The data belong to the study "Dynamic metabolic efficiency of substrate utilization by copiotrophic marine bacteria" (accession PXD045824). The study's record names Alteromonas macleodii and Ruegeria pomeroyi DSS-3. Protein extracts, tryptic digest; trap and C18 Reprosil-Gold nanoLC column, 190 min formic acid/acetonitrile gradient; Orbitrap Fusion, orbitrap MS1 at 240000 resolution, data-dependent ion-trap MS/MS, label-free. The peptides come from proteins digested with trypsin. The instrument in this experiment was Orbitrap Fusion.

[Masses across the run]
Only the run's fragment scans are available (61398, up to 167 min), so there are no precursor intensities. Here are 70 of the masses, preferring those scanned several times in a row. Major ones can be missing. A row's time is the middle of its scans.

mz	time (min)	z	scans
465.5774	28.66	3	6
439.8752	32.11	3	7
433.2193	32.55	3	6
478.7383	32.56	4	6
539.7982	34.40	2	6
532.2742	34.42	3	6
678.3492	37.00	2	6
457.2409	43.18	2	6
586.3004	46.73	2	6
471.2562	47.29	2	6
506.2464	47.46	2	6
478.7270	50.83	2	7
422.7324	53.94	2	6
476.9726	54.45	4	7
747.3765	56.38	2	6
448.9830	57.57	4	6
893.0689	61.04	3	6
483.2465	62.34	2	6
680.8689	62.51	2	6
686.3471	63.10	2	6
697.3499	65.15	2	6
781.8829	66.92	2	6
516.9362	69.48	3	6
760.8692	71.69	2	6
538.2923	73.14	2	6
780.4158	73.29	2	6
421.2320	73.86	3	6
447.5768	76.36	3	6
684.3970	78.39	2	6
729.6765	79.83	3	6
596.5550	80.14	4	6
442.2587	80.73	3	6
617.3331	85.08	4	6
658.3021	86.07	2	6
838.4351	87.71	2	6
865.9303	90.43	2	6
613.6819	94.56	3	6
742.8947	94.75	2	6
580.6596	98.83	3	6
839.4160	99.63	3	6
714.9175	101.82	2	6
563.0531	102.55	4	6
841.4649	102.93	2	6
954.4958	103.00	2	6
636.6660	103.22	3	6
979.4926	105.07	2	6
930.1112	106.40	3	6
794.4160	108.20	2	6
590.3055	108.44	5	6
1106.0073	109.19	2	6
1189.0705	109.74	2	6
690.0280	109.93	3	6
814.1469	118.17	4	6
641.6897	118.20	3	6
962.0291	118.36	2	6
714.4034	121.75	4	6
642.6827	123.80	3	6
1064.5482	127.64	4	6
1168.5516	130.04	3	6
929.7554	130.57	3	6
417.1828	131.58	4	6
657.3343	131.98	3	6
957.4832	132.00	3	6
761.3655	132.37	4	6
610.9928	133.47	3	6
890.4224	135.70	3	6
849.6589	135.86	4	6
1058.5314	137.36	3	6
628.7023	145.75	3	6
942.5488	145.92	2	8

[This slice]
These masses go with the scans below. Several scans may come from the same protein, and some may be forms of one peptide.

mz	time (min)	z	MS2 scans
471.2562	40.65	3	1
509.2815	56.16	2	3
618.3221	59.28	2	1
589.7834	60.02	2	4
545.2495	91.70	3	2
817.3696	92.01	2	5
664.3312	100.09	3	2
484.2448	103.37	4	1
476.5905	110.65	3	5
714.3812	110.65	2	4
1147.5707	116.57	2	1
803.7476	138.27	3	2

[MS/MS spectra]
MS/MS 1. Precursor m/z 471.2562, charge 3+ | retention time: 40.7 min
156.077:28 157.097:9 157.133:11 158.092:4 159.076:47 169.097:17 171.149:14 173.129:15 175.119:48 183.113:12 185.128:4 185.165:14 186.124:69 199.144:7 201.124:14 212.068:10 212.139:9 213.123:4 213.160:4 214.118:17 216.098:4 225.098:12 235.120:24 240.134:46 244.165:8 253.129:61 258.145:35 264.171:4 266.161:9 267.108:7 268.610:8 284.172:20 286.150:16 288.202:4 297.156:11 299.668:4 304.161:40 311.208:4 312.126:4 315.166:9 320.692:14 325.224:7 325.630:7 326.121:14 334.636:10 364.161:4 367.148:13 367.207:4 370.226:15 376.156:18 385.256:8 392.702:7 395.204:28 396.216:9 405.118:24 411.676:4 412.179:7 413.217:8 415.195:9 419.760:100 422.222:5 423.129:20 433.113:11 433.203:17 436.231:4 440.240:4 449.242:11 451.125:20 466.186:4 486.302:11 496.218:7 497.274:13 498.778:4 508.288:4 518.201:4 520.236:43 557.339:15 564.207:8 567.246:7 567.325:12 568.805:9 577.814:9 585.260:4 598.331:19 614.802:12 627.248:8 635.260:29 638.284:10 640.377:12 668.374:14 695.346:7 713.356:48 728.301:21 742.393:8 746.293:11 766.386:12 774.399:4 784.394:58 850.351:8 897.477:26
Peak annotations: b2 = 159.076; internal-GVG = 214.118; b3-H2O = 240.134; b3 = 258.145; y2-H2O = 266.161; y2 = 284.172; b4-H2O = 297.156; y5++ = 299.668; b4 = 315.166; y7++ = 392.702; y3-H2O = 395.204; y3 = 413.217; y8-H2O++ = 440.240; y8++ = 449.242; b6-H2O = 497.274; y9++ = 498.778; y11-H2O++ = 568.805; y11++ = 577.814; y5 = 598.331; y6-H2O = 695.346; y6 = 713.356; y7-H2O = 766.386; y7 = 784.394; y8 = 897.477
Proposed sequence: TGVGTVIADGKEHK
Chance of being right: 0.99
Source protein: 3-oxoadipate CoA-succinyl transferase, alpha subunit (dxnG, Q5LNX1)

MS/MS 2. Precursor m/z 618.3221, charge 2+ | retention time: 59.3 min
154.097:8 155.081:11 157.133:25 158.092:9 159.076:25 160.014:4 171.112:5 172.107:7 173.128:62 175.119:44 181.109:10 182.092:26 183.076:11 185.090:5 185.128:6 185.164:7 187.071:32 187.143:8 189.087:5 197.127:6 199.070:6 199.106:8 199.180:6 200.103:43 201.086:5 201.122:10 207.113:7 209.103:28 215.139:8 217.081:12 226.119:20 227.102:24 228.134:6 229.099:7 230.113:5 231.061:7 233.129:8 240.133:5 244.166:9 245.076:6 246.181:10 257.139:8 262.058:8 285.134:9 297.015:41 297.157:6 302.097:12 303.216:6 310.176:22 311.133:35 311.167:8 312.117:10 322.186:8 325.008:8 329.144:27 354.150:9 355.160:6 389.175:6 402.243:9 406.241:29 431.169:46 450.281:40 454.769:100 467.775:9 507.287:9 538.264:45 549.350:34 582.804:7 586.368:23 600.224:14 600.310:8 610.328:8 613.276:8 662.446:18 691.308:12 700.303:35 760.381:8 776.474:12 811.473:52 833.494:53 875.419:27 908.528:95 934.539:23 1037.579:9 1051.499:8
Peak annotations: a2 = 159.076; b2 = 187.071; b3 = 302.097; y2 = 303.216; y3 = 450.281; y8++ = 467.775; y4 = 549.350; y10++ = 582.804; y6 = 776.474; y7 = 833.494; y8 = 934.539
Proposed sequence: ADDTGNLVFRK
Chance of being right: 0.99
Source protein: 3-oxoadipate CoA-succinyl transferase, alpha subunit (dxnG, Q5LNX1)

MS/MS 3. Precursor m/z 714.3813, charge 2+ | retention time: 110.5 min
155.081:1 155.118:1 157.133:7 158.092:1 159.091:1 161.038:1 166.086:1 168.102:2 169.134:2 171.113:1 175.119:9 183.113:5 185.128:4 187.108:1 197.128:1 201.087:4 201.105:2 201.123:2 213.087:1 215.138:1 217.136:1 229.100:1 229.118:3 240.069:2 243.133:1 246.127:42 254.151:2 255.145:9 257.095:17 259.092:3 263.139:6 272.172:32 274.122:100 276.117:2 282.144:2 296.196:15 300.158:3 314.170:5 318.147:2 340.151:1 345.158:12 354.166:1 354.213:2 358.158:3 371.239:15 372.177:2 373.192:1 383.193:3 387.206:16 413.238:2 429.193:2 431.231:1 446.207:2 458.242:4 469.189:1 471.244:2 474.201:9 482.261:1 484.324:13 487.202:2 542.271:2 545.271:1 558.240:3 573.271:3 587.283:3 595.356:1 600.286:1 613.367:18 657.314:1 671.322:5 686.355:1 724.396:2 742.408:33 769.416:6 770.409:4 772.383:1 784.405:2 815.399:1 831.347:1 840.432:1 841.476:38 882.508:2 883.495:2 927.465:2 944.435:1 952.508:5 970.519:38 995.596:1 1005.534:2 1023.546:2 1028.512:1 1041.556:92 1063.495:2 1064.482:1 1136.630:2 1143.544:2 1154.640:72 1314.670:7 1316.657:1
Peak annotations: internal-IA-CO = 157.133; y1-NH3 = 158.092; internal-VP-CO = 169.134; y1 = 175.119; internal-IA = 185.128; internal-VP = 197.128; internal-AE = 201.087; internal-EV-CO = 201.123; internal-EI-CO = 215.138; internal-EV = 229.118; internal-EI = 243.133; a2 = 246.127; y2-NH3 = 255.145; internal-EE = 259.092; y2 = 272.172; b2 = 274.122; internal-AEV-H2O = 282.144; internal-AEV = 300.158; internal-IAE = 314.170; internal-EVE-H2O = 340.151; internal-C[+57.0215]IA = 345.158; internal-EEI-H2O = 354.166; y3-NH3 = 354.213; internal-EVE = 358.158; y3 = 371.239; internal-EEI = 372.177; b3 = 387.206; internal-IAEV = 413.238; b4 = 458.242; internal-VEEI = 471.244; internal-C[+57.0215]IAE = 474.201; y4 = 484.324; internal-EVEE = 487.202; b5 = 587.283; y5-H2O = 595.356; y5 = 613.367; b6 = 686.355; y6-H2O = 724.396; y6 = 742.408; b7 = 815.399; y7 = 841.476; b8 = 944.435; y8-H2O = 952.508; y8 = 970.519; y9-H2O = 1023.546; y9 = 1041.556; y10-H2O = 1136.630; y10 = 1154.640; y11 = 1314.670
Proposed sequence: IC[+57.0215]IAEVEEIVPR
Chance of being right: 0.99
Source protein: 3-oxoadipate CoA-succinyl transferase, alpha subunit (dxnG, Q5LNX1)

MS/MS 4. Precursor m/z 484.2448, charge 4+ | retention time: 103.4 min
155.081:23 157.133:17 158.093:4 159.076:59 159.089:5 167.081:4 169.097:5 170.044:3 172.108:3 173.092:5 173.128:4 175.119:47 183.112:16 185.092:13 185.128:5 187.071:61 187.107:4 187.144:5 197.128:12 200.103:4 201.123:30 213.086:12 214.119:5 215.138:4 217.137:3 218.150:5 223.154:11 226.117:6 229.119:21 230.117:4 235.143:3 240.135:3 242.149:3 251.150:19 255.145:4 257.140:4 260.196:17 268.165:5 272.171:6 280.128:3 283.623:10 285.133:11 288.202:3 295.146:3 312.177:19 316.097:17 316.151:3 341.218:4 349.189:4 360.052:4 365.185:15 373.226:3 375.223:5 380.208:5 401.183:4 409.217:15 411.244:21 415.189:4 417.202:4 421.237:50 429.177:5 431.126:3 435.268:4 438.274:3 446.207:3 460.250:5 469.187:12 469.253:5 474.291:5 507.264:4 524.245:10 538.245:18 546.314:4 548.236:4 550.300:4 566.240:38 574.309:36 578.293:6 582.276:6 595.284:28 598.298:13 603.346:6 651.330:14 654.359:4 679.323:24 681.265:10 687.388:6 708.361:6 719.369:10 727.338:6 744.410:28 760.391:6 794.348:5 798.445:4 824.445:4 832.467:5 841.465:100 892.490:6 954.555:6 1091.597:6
Peak annotations: y1-NH3 = 158.093; y1 = 175.119; a2 = 215.138; internal-LPG = 268.165; y2-NH3 = 295.146; y2 = 312.177; y3 = 411.244; y7++ = 421.237; b9-H2O++ = 538.245; y9++ = 546.314; y4 = 574.309; y5 = 687.388; y6 = 744.410; y7-NH3 = 824.445; y7 = 841.465; y8 = 954.555; y9 = 1091.597
Proposed sequence: ELDPDC[+57.0215]IHLPGIYVHR
Chance of being right: 0.99
Source protein: 3-oxoadipate CoA-succinyl transferase, alpha subunit (dxnG, Q5LNX1)

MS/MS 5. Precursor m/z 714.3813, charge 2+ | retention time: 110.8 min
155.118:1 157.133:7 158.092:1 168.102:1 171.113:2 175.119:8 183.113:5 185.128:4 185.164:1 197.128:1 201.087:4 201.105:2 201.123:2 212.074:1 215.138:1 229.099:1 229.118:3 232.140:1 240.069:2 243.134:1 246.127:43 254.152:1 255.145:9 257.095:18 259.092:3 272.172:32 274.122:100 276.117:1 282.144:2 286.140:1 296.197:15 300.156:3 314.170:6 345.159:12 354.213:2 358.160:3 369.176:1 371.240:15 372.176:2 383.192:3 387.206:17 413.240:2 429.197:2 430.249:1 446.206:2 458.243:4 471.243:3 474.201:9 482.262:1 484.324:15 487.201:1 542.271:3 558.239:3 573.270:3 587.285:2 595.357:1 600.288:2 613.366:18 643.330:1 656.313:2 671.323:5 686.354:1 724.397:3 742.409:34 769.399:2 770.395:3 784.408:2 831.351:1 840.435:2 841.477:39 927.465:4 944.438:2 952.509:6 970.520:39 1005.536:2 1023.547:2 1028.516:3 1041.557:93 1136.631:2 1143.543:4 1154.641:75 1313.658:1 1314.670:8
The same precursor as scan 3 and at about the same time. Shared peaks include that scan's y4, y5, y6, y7, y8, y9, y10 and y11.
Peak annotations: internal-IA-CO = 157.133; y1-NH3 = 158.092; y1 = 175.119; internal-IA = 185.128; internal-VP = 197.128; internal-AE = 201.087; internal-EV-CO = 201.123; internal-EI-CO = 215.138; internal-EV = 229.118; internal-EI = 243.134; a2 = 246.127; y2-NH3 = 255.145; internal-EE = 259.092; y2 = 272.172; b2 = 274.122; internal-AEV-H2O = 282.144; internal-AEV = 300.156; internal-IAE = 314.170; internal-C[+57.0215]IA = 345.159; y3-NH3 = 354.213; internal-EVE = 358.160; y3 = 371.240; internal-EEI = 372.176; b3 = 387.206; internal-IAEV = 413.240; internal-AEVE = 429.197; a4 = 430.249; b4 = 458.243; internal-VEEI = 471.243; internal-C[+57.0215]IAE = 474.201; y4 = 484.324; internal-EVEE = 487.201; b5 = 587.285; y5-H2O = 595.357; y5 = 613.366; b6 = 686.354; y6-H2O = 724.397; y6 = 742.409; y7 = 841.477; b8 = 944.438; y8-H2O = 952.509; y8 = 970.520; y9-H2O = 1023.547; y9 = 1041.557; y10-H2O = 1136.631; y10 = 1154.641; y11 = 1314.670
Proposed sequence: IC[+57.0215]IAEVEEIVPR
Chance of being right: 0.99
Source protein: 3-oxoadipate CoA-succinyl transferase, alpha subunit (dxnG, Q5LNX1)

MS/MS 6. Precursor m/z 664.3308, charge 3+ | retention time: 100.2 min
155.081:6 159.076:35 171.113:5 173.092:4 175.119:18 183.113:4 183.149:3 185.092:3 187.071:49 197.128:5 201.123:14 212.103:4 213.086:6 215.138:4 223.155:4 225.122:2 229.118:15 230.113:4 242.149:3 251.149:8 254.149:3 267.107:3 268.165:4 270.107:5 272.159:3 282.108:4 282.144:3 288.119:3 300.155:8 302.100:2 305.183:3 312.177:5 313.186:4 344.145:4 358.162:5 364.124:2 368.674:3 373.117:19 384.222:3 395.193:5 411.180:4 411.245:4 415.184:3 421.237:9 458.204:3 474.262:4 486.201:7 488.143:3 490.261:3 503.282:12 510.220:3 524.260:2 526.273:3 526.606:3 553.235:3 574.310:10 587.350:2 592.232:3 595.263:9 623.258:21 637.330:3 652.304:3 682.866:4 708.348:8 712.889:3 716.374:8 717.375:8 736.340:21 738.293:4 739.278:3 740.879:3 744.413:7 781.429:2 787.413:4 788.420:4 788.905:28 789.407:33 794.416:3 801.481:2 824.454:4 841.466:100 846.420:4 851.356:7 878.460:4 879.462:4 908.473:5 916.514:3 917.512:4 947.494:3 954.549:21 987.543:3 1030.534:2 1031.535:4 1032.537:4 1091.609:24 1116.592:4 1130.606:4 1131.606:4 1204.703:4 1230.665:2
Relative to scan 4, the neutral mass is about 57.02 Da heavier. Shared peaks include that scan's y2, y3, y4, y6, y7, y7++, y8 and y9.
Peak annotations: internal-PG = 155.081; a2 = 159.076; y1 = 175.119; internal-DP-CO = 185.092; b2 = 187.071; internal-LD-CO = 201.123; internal-DP = 213.086; internal-IH-CO = 223.155; internal-LD = 229.118; internal-IH = 251.149; internal-LPG = 268.165; a3 = 272.159; b3-H2O = 282.144; b3 = 300.155; y2 = 312.177; internal-ELD = 358.162; internal-PDC[+57.0215] = 373.117; internal-C[+57.0215]IH = 411.180; y3 = 411.245; b4 = 415.184; y7++ = 421.237; internal-PDC[+57.0215]I = 486.201; internal-DPDC[+57.0215] = 488.143; b9-H2O++ = 510.220; internal-C[+57.0215]IHL = 524.260; y4 = 574.310; internal-PDC[+57.0215]IH = 623.258; y11++ = 682.866; internal-PDC[+57.0215]IHL = 736.340; y6 = 744.413; y13++ = 788.905; y13++ iso1 = 789.407; y7 = 841.466; y14++ = 846.420; y8 = 954.549; y9 = 1091.609; y10 = 1204.703
Proposed sequence: GELDPDC[+57.0215]IHLPGIYVHR
Chance of being right: 0.99
Source protein: 3-oxoadipate CoA-succinyl transferase, alpha subunit (dxnG, Q5LNX1)
Apparently also in the isolation window: AVAAAVLGDGNAVEFVPTTGK, charge 3, m/z 663.02; its peaks: b2 = 171.113; b3 = 242.149; y3 = 305.183; b4 = 313.186; b5 = 384.222; y5 = 503.282; y8 = 878.460

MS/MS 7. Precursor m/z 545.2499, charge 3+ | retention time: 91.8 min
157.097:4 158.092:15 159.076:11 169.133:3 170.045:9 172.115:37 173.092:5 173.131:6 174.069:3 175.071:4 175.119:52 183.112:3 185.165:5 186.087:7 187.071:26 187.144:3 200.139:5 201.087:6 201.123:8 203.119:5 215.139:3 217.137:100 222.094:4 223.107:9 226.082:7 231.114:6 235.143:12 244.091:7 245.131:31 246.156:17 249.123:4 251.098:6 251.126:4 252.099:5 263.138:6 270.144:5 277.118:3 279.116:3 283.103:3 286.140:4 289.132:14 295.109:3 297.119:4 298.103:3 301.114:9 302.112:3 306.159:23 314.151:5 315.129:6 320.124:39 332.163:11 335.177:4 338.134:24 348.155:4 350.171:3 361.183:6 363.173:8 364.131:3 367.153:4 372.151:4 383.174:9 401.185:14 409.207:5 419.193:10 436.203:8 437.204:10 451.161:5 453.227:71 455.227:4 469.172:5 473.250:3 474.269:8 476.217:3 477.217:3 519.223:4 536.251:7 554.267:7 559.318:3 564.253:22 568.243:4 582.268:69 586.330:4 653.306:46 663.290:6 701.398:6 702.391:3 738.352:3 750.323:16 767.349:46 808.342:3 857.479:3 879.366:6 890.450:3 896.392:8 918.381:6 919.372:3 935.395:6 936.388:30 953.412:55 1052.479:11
Peak annotations: internal-VG = 157.097; y1-NH3 = 158.092; internal-GE-CO = 159.076; internal-AE-CO = 173.092; internal-SS = 175.071; y1 = 175.119; internal-IS-H2O = 183.112; internal-NA = 186.087; internal-GE = 187.071; internal-AE = 201.087; internal-IS = 201.123; a2 = 217.137; internal-EN-H2O = 226.082; internal-YV-CO = 235.143; internal-EN = 244.091; b2 = 245.131; internal-EF-CO = 249.123; internal-YV = 263.138; internal-EF = 277.118; internal-FM = 279.116; internal-GEN-H2O = 283.103; internal-VGE = 286.140; y2-NH3 = 289.132; internal-ENA-H2O = 297.119; internal-GEN = 301.114; y2 = 306.159; b3-H2O = 314.151; internal-ENA = 315.129; internal-SSY-H2O = 320.124; b3 = 332.163; internal-SSY = 338.134; internal-AEF = 348.155; internal-SYV = 350.171; internal-GENA = 372.151; b4-H2O = 401.185; b4 = 419.193; y3-NH3 = 436.203; internal-SSYV = 437.204; y3 = 453.227; b5-H2O = 564.253; y5 = 653.306; b7 = 738.352; y6-NH3 = 750.323; y6 = 767.349; y7-NH3 = 879.366; y7 = 896.392; y8-H2O = 935.395; y8-NH3 = 936.388; y8 = 953.412; b10 = 1052.479
Proposed sequence: MISSYVGENAEFMR
Chance of being right: 0.99
Source protein: 3-oxoadipate CoA-succinyl transferase, alpha subunit (dxnG, Q5LNX1)
Apparently also in the isolation window: TTNEDTLGVNIIDAR, charge 3, m/z 544.61; its peaks: y2 = 246.156; y3 = 361.183; y4 = 474.269; y6 = 701.398; y8 = 857.479

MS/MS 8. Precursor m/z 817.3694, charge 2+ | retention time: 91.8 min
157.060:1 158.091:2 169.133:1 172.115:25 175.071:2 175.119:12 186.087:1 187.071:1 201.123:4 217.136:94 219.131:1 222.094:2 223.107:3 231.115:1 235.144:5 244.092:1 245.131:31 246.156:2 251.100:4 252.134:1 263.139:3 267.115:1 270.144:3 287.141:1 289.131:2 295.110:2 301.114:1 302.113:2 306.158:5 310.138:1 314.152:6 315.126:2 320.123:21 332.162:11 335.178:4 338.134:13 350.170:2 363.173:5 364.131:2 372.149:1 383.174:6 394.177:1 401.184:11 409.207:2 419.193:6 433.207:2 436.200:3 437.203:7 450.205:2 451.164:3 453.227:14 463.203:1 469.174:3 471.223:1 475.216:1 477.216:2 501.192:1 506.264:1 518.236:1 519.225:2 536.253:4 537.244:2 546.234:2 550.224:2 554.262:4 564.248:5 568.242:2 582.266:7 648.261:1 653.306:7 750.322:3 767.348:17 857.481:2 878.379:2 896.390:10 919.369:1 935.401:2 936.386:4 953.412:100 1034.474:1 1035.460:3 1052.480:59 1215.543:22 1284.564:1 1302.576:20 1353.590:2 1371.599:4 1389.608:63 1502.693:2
Same neutral mass as scan 7, at another charge and at about the same time. Shared peaks include scan 7's b4, y1, y2, y3, y5, y6, y7 and y8.
Peak annotations: internal-SS-H2O = 157.060; y1-NH3 = 158.091; internal-SS = 175.071; y1 = 175.119; internal-NA = 186.087; internal-GE = 187.071; internal-IS = 201.123; a2 = 217.136; internal-SY-CO = 223.107; internal-YV-CO = 235.144; internal-EN = 244.092; b2 = 245.131; internal-SY = 251.100; internal-YV = 263.139; y2-NH3 = 289.131; internal-GEN = 301.114; y2 = 306.158; b3-H2O = 314.152; internal-SSY-H2O = 320.123; b3 = 332.162; internal-SSY = 338.134; internal-SYV = 350.170; internal-GENA = 372.149; b4-H2O = 401.184; b4 = 419.193; y3-NH3 = 436.200; internal-SSYV = 437.203; y3 = 453.227; y9-NH3++ = 518.236; b5-H2O = 564.248; y5 = 653.306; y6-NH3 = 750.322; y6 = 767.348; y7-H2O = 878.379; y7 = 896.390; y8-H2O = 935.401; y8-NH3 = 936.386; y8 = 953.412; y10 = 1215.543; y11-H2O = 1284.564; y11 = 1302.576; y12-H2O = 1371.599; y12 = 1389.608; y13 = 1502.693
Proposed sequence: MISSYVGENAEFMR
Chance of being right: 0.99
Source protein: 3-oxoadipate CoA-succinyl transferase, alpha subunit (dxnG, Q5LNX1)

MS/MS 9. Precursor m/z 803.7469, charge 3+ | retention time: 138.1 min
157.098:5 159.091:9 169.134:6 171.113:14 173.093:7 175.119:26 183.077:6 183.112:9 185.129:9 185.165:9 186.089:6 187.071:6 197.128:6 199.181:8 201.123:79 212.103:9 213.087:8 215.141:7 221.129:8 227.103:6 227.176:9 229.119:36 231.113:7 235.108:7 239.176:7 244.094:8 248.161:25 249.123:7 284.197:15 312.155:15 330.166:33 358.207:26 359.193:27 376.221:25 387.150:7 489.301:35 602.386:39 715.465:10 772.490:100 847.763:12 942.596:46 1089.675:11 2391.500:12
Peak annotations: internal-GV = 157.098; internal-GI = 171.113; internal-NA = 186.089; internal-LT-H2O = 197.128; internal-IL-CO = 199.181; a2 = 201.123; internal-LT = 215.141; internal-TF-CO = 221.129; internal-IL = 227.176; b2 = 229.119; internal-TF-H2O = 231.113; y2 = 248.161; internal-TF = 249.123; internal-IGI = 284.197; b3-H2O = 312.155; b3 = 330.166; y3-H2O = 358.207; y3-NH3 = 359.193; y3 = 376.221; internal-GVDD = 387.150; y4 = 489.301; y5 = 602.386; y6 = 715.465; y7 = 772.490; y9 = 942.596; y10 = 1089.675
Proposed sequence: DLTFASNNAGVDDFGIGILLQTK
Chance of being right: 0.90
Source protein: 3-oxoadipate CoA-succinyl transferase, alpha subunit (dxnG, Q5LNX1)

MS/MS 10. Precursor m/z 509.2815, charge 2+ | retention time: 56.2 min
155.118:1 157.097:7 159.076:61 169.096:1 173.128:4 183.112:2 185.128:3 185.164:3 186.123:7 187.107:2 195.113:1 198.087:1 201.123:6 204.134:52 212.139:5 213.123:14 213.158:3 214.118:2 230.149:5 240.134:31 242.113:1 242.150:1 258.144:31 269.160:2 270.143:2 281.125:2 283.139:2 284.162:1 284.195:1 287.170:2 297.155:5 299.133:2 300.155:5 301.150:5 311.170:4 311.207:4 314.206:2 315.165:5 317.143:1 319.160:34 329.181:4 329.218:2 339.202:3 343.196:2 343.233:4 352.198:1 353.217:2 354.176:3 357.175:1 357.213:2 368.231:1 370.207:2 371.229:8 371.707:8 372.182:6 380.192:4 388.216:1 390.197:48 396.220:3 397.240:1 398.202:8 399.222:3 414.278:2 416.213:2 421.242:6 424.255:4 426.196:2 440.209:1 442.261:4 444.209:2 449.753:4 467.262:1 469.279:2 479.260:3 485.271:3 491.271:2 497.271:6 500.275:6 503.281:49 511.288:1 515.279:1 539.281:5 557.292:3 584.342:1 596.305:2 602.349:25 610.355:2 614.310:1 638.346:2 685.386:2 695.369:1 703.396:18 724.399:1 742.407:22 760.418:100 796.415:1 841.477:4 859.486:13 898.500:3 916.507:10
Relative to scan 1, the neutral mass is about 394.20 Da lighter. Shared peaks include that scan's b2, b3 and b4. Shifted by that mass: scan 1's y5 to 204.134 (y2 here), y6 to 319.160 (y3 here), y7 to 390.197 (y4 here), y8 to 503.281 (y5 here).
Peak annotations: internal-GV = 157.097; b2 = 159.076; internal-TV-CO = 173.128; internal-TV-H2O = 183.112; internal-IA = 185.128; internal-VI-CO = 185.164; y2-H2O = 186.123; y2-NH3 = 187.107; internal-TV = 201.123; y2 = 204.134; internal-VI = 213.158; internal-GVG = 214.118; a3 = 230.149; b3-H2O = 240.134; b3 = 258.144; internal-VIA = 284.195; a4 = 287.170; b4-H2O = 297.155; internal-IAD = 300.155; y3-H2O = 301.150; internal-TVI = 314.206; b4 = 315.165; y3 = 319.160; y7-H2O++ = 343.196; y7++ = 352.198; internal-IADG = 357.175; internal-VGTV = 357.213; internal-GTVI = 371.229; y8-H2O++ = 371.707; a5 = 388.216; y4 = 390.197; b5-H2O = 398.202; internal-VIAD = 399.222; b5 = 416.213; y9-H2O++ = 421.242; y10-H2O++ = 449.753; y5-H2O = 485.271; b6-H2O = 497.271; p-H2O++ = 500.275; y5 = 503.281; b6 = 515.279; y6-H2O = 584.342; y6 = 602.349; b7-H2O = 610.355; y7-H2O = 685.386; y7 = 703.396; y8-H2O = 742.407; y8 = 760.418; b9-H2O = 796.415; y9-H2O = 841.477; y9 = 859.486; y10-H2O = 898.500; y10 = 916.507
Proposed sequence: TGVGTVIADGK
Chance of being right: 0.99
Source protein: 3-oxoadipate CoA-succinyl transferase, alpha subunit (dxnG, Q5LNX1)

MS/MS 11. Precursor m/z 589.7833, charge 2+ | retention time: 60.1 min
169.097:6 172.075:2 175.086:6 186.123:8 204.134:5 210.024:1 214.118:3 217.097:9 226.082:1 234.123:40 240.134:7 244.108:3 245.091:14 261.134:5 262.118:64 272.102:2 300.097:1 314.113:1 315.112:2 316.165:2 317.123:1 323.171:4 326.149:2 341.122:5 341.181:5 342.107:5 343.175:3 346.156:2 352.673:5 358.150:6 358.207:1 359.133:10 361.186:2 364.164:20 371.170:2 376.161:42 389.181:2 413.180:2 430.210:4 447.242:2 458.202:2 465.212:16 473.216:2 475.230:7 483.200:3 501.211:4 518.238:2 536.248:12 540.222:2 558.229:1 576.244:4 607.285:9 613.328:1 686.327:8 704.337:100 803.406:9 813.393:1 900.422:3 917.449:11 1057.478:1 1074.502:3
Peak annotations: internal-PA = 169.097; y2-H2O = 186.123; y2 = 204.134; internal-NV = 214.118; a2 = 234.123; internal-PAA = 240.134; b2-H2O = 244.108; b2-NH3 = 245.091; b2 = 262.118; internal-PAAT = 341.181; y3-H2O = 346.156; y7++ = 352.673; b3-H2O = 358.150; b3-NH3 = 359.133; internal-FNV = 361.186; y3 = 364.164; b3 = 376.161; b4-NH3 = 458.202; y4 = 465.212; b4 = 475.230; internal-PAATC[+57.0215] = 501.211; y5-H2O = 518.238; y5 = 536.248; internal-PAATC[+57.0215]G = 558.229; y6 = 607.285; y7-H2O = 686.327; y7 = 704.337; y8 = 803.406; y9-NH3 = 900.422; y9 = 917.449
Proposed sequence: NFNVPAATC[+57.0215]GK
Chance of being right: 0.99
Source protein: 3-oxoadipate CoA-succinyl transferase, alpha subunit (dxnG, Q5LNX1)

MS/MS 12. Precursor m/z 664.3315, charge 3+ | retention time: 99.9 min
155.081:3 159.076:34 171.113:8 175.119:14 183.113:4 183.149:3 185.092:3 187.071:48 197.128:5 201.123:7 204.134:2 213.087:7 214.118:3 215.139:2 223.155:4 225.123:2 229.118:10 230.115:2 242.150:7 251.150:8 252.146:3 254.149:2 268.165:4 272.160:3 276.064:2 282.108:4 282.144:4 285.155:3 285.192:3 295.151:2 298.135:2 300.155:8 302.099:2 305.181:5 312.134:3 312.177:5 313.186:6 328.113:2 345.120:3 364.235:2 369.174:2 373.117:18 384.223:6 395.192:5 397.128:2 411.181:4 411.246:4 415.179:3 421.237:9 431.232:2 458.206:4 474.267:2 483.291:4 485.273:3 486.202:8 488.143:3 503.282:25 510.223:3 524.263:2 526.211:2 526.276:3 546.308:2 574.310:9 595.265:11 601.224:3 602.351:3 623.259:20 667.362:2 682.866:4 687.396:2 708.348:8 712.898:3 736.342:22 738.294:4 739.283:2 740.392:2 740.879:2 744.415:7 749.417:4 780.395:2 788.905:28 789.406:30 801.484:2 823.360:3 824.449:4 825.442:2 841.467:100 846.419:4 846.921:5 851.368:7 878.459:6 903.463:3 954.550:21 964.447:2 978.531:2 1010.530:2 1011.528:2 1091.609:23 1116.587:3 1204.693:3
The same precursor as scan 6 and at about the same time. Shared peaks include that scan's y7, y7++, y8, y9, y10, y11++, y13++ and y14++.
Peak annotations: internal-PG = 155.081; a2 = 159.076; y1 = 175.119; internal-DP-CO = 185.092; b2 = 187.071; internal-LD-CO = 201.123; internal-DP = 213.087; internal-IH-CO = 223.155; internal-LD = 229.118; internal-IH = 251.150; internal-LPG = 268.165; a3 = 272.160; internal-DC[+57.0215] = 276.064; b3-H2O = 282.144; y2-NH3 = 295.151; b3 = 300.155; y2 = 312.177; internal-DPD = 328.113; internal-IHL = 364.235; internal-PDC[+57.0215] = 373.117; internal-C[+57.0215]IH = 411.181; y3 = 411.246; b4 = 415.179; y7++ = 421.237; internal-PDC[+57.0215]I = 486.202; internal-DPDC[+57.0215] = 488.143; internal-C[+57.0215]IHL = 524.263; internal-DC[+57.0215]IH = 526.211; y9++ = 546.308; y4 = 574.310; internal-PDC[+57.0215]IH = 623.259; y11++ = 682.866; y5 = 687.396; internal-PDC[+57.0215]IHL = 736.342; y6 = 744.415; y13-NH3++ = 780.395; y13++ = 788.905; y13++ iso1 = 789.406; y7 = 841.467; y14++ = 846.419; y14++ iso1 = 846.921; y8 = 954.550; y9 = 1091.609; y10 = 1204.693
Proposed sequence: GELDPDC[+57.0215]IHLPGIYVHR
Chance of being right: 0.99
Source protein: 3-oxoadipate CoA-succinyl transferase, alpha subunit (dxnG, Q5LNX1)
Apparently also in the isolation window: AVAAAVLGDGNAVEFVPTTGK, charge 3, m/z 663.02; its peaks: b2 = 171.113; y2 = 204.134; b3 = 242.150; y3 = 305.181; b4 = 313.186; b5 = 384.223; b6 = 483.291; y5 = 503.282; y6 = 602.351; y7 = 749.417; b10 = 825.442; y8 = 878.459; b12 = 1010.530

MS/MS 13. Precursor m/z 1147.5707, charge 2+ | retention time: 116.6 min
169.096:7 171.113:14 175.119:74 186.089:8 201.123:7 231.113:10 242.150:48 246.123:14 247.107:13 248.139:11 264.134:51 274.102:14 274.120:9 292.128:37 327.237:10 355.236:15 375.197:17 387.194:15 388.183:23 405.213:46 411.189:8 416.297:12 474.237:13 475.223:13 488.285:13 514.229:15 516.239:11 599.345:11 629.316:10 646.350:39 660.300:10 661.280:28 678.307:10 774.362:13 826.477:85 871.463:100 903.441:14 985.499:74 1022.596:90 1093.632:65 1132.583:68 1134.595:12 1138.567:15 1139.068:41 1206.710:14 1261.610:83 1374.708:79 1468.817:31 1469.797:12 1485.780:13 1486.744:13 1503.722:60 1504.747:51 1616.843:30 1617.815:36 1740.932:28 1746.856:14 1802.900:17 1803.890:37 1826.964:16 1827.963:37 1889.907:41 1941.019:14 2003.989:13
Peak annotations: y1 = 175.119; internal-QG = 186.089; internal-LS = 201.123; a2 = 264.134; internal-SGE = 274.102; b2-H2O = 274.120; b2 = 292.128; y3 = 375.197; b3-NH3 = 388.183; b3 = 405.213; b4-H2O = 474.237; b4-NH3 = 475.223; y4 = 488.285; y6-NH3 = 629.316; y6 = 646.350; b6-H2O = 660.300; b6-NH3 = 661.280; b6 = 678.307; b7-NH3 = 774.362; y8 = 871.463; y9 = 985.499; y10 = 1132.583; p-H2O++ = 1138.567; p-NH3++ = 1139.068; y11 = 1261.610; y12 = 1374.708; y13-NH3 = 1486.744; y13 = 1503.722; y14 = 1616.843; y16 = 1802.900; y17 = 1889.907
Proposed sequence: QYLSGELELEFNPQGTLAER
Chance of being right: 0.99
Source protein: 3-oxoadipate CoA-succinyl transferase, alpha subunit (dxnG, Q5LNX1)

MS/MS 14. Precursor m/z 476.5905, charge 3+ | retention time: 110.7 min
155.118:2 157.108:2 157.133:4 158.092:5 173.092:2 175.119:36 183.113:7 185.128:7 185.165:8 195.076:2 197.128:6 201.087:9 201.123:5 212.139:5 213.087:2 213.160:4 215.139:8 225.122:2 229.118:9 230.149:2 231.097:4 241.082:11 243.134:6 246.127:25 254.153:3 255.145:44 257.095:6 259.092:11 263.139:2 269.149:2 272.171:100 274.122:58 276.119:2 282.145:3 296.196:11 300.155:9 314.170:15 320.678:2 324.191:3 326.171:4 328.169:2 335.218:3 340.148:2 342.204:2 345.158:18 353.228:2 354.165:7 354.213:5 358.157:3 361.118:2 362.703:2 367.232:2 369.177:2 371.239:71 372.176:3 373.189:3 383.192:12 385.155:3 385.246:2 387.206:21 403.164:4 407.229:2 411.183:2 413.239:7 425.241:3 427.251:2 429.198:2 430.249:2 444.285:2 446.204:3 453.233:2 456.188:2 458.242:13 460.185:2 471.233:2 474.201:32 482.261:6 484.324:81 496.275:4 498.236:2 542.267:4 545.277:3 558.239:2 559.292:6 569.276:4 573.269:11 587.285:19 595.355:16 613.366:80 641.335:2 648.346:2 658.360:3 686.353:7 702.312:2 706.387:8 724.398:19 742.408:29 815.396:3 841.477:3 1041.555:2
The same neutral mass as scan 3, at another charge and at about the same time. The peaks in common include scan 3's y1, y2, y3, y4, y5, y6, y7 and y9.
Peak annotations: y1-H2O = 157.108; internal-IA-CO = 157.133; y1-NH3 = 158.092; internal-AE-CO = 173.092; y1 = 175.119; internal-IA = 185.128; internal-IV-CO = 185.165; internal-VP = 197.128; internal-AE = 201.087; internal-EV-CO = 201.123; internal-IV = 213.160; internal-EI-CO = 215.139; internal-EI-H2O = 225.122; internal-EV = 229.118; internal-EE-CO = 231.097; internal-EE-H2O = 241.082; internal-EI = 243.134; a2 = 246.127; y2-NH3 = 255.145; internal-EE = 259.092; y2 = 272.171; b2 = 274.122; internal-AEV-H2O = 282.145; internal-AEV = 300.155; internal-IAE = 314.170; internal-EIV-H2O = 324.191; internal-EIV = 342.204; internal-C[+57.0215]IA = 345.158; y3-H2O = 353.228; internal-EEI-H2O = 354.165; y3-NH3 = 354.213; y6-H2O++ = 362.703; y3 = 371.239; internal-EEI = 372.176; b3 = 387.206; internal-IAEV = 413.239; internal-AEVE = 429.198; a4 = 430.249; b4 = 458.242; internal-C[+57.0215]IAE = 474.201; y4 = 484.324; a5 = 559.292; b5-H2O = 569.276; b5 = 587.285; y5-H2O = 595.355; y5 = 613.366; a6 = 658.360; b6 = 686.353; y6-H2O = 724.398; y6 = 742.408; b7 = 815.396; y7 = 841.477; y9 = 1041.555
Proposed sequence: IC[+57.0215]IAEVEEIVPR
Chance of being right: 0.99
Source protein: 3-oxoadipate CoA-succinyl transferase, alpha subunit (dxnG, Q5LNX1)

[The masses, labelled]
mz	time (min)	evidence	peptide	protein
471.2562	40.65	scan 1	TGVGTVIADGKEHK	dxnG
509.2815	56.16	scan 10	TGVGTVIADGK	dxnG
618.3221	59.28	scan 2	ADDTGNLVFRK	dxnG
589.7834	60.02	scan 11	NFNVPAATC[+57.0215]GK	dxnG
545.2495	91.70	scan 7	MISSYVGENAEFMR	dxnG
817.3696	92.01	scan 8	MISSYVGENAEFMR	dxnG
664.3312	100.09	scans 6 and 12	GELDPDC[+57.0215]IHLPGIYVHR	dxnG
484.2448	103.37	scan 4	ELDPDC[+57.0215]IHLPGIYVHR	dxnG
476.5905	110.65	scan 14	IC[+57.0215]IAEVEEIVPR	dxnG
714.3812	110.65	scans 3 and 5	IC[+57.0215]IAEVEEIVPR	dxnG
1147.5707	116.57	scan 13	QYLSGELELEFNPQGTLAER	dxnG
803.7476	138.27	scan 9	DLTFASNNAGVDDFGIGILLQTK	dxnG

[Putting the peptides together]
- Scans 1, 2, 3, 4, 5, 6, 7, 8, 9, 10, 11, 12, 13 and 14: 10 peptides of 3-oxoadipate CoA-succinyl transferase, alpha subunit (dxnG, Q5LNX1). These scans cover residues 47-69, 74-107, 122-135, 160-170 and 174-213 of its 234 residues.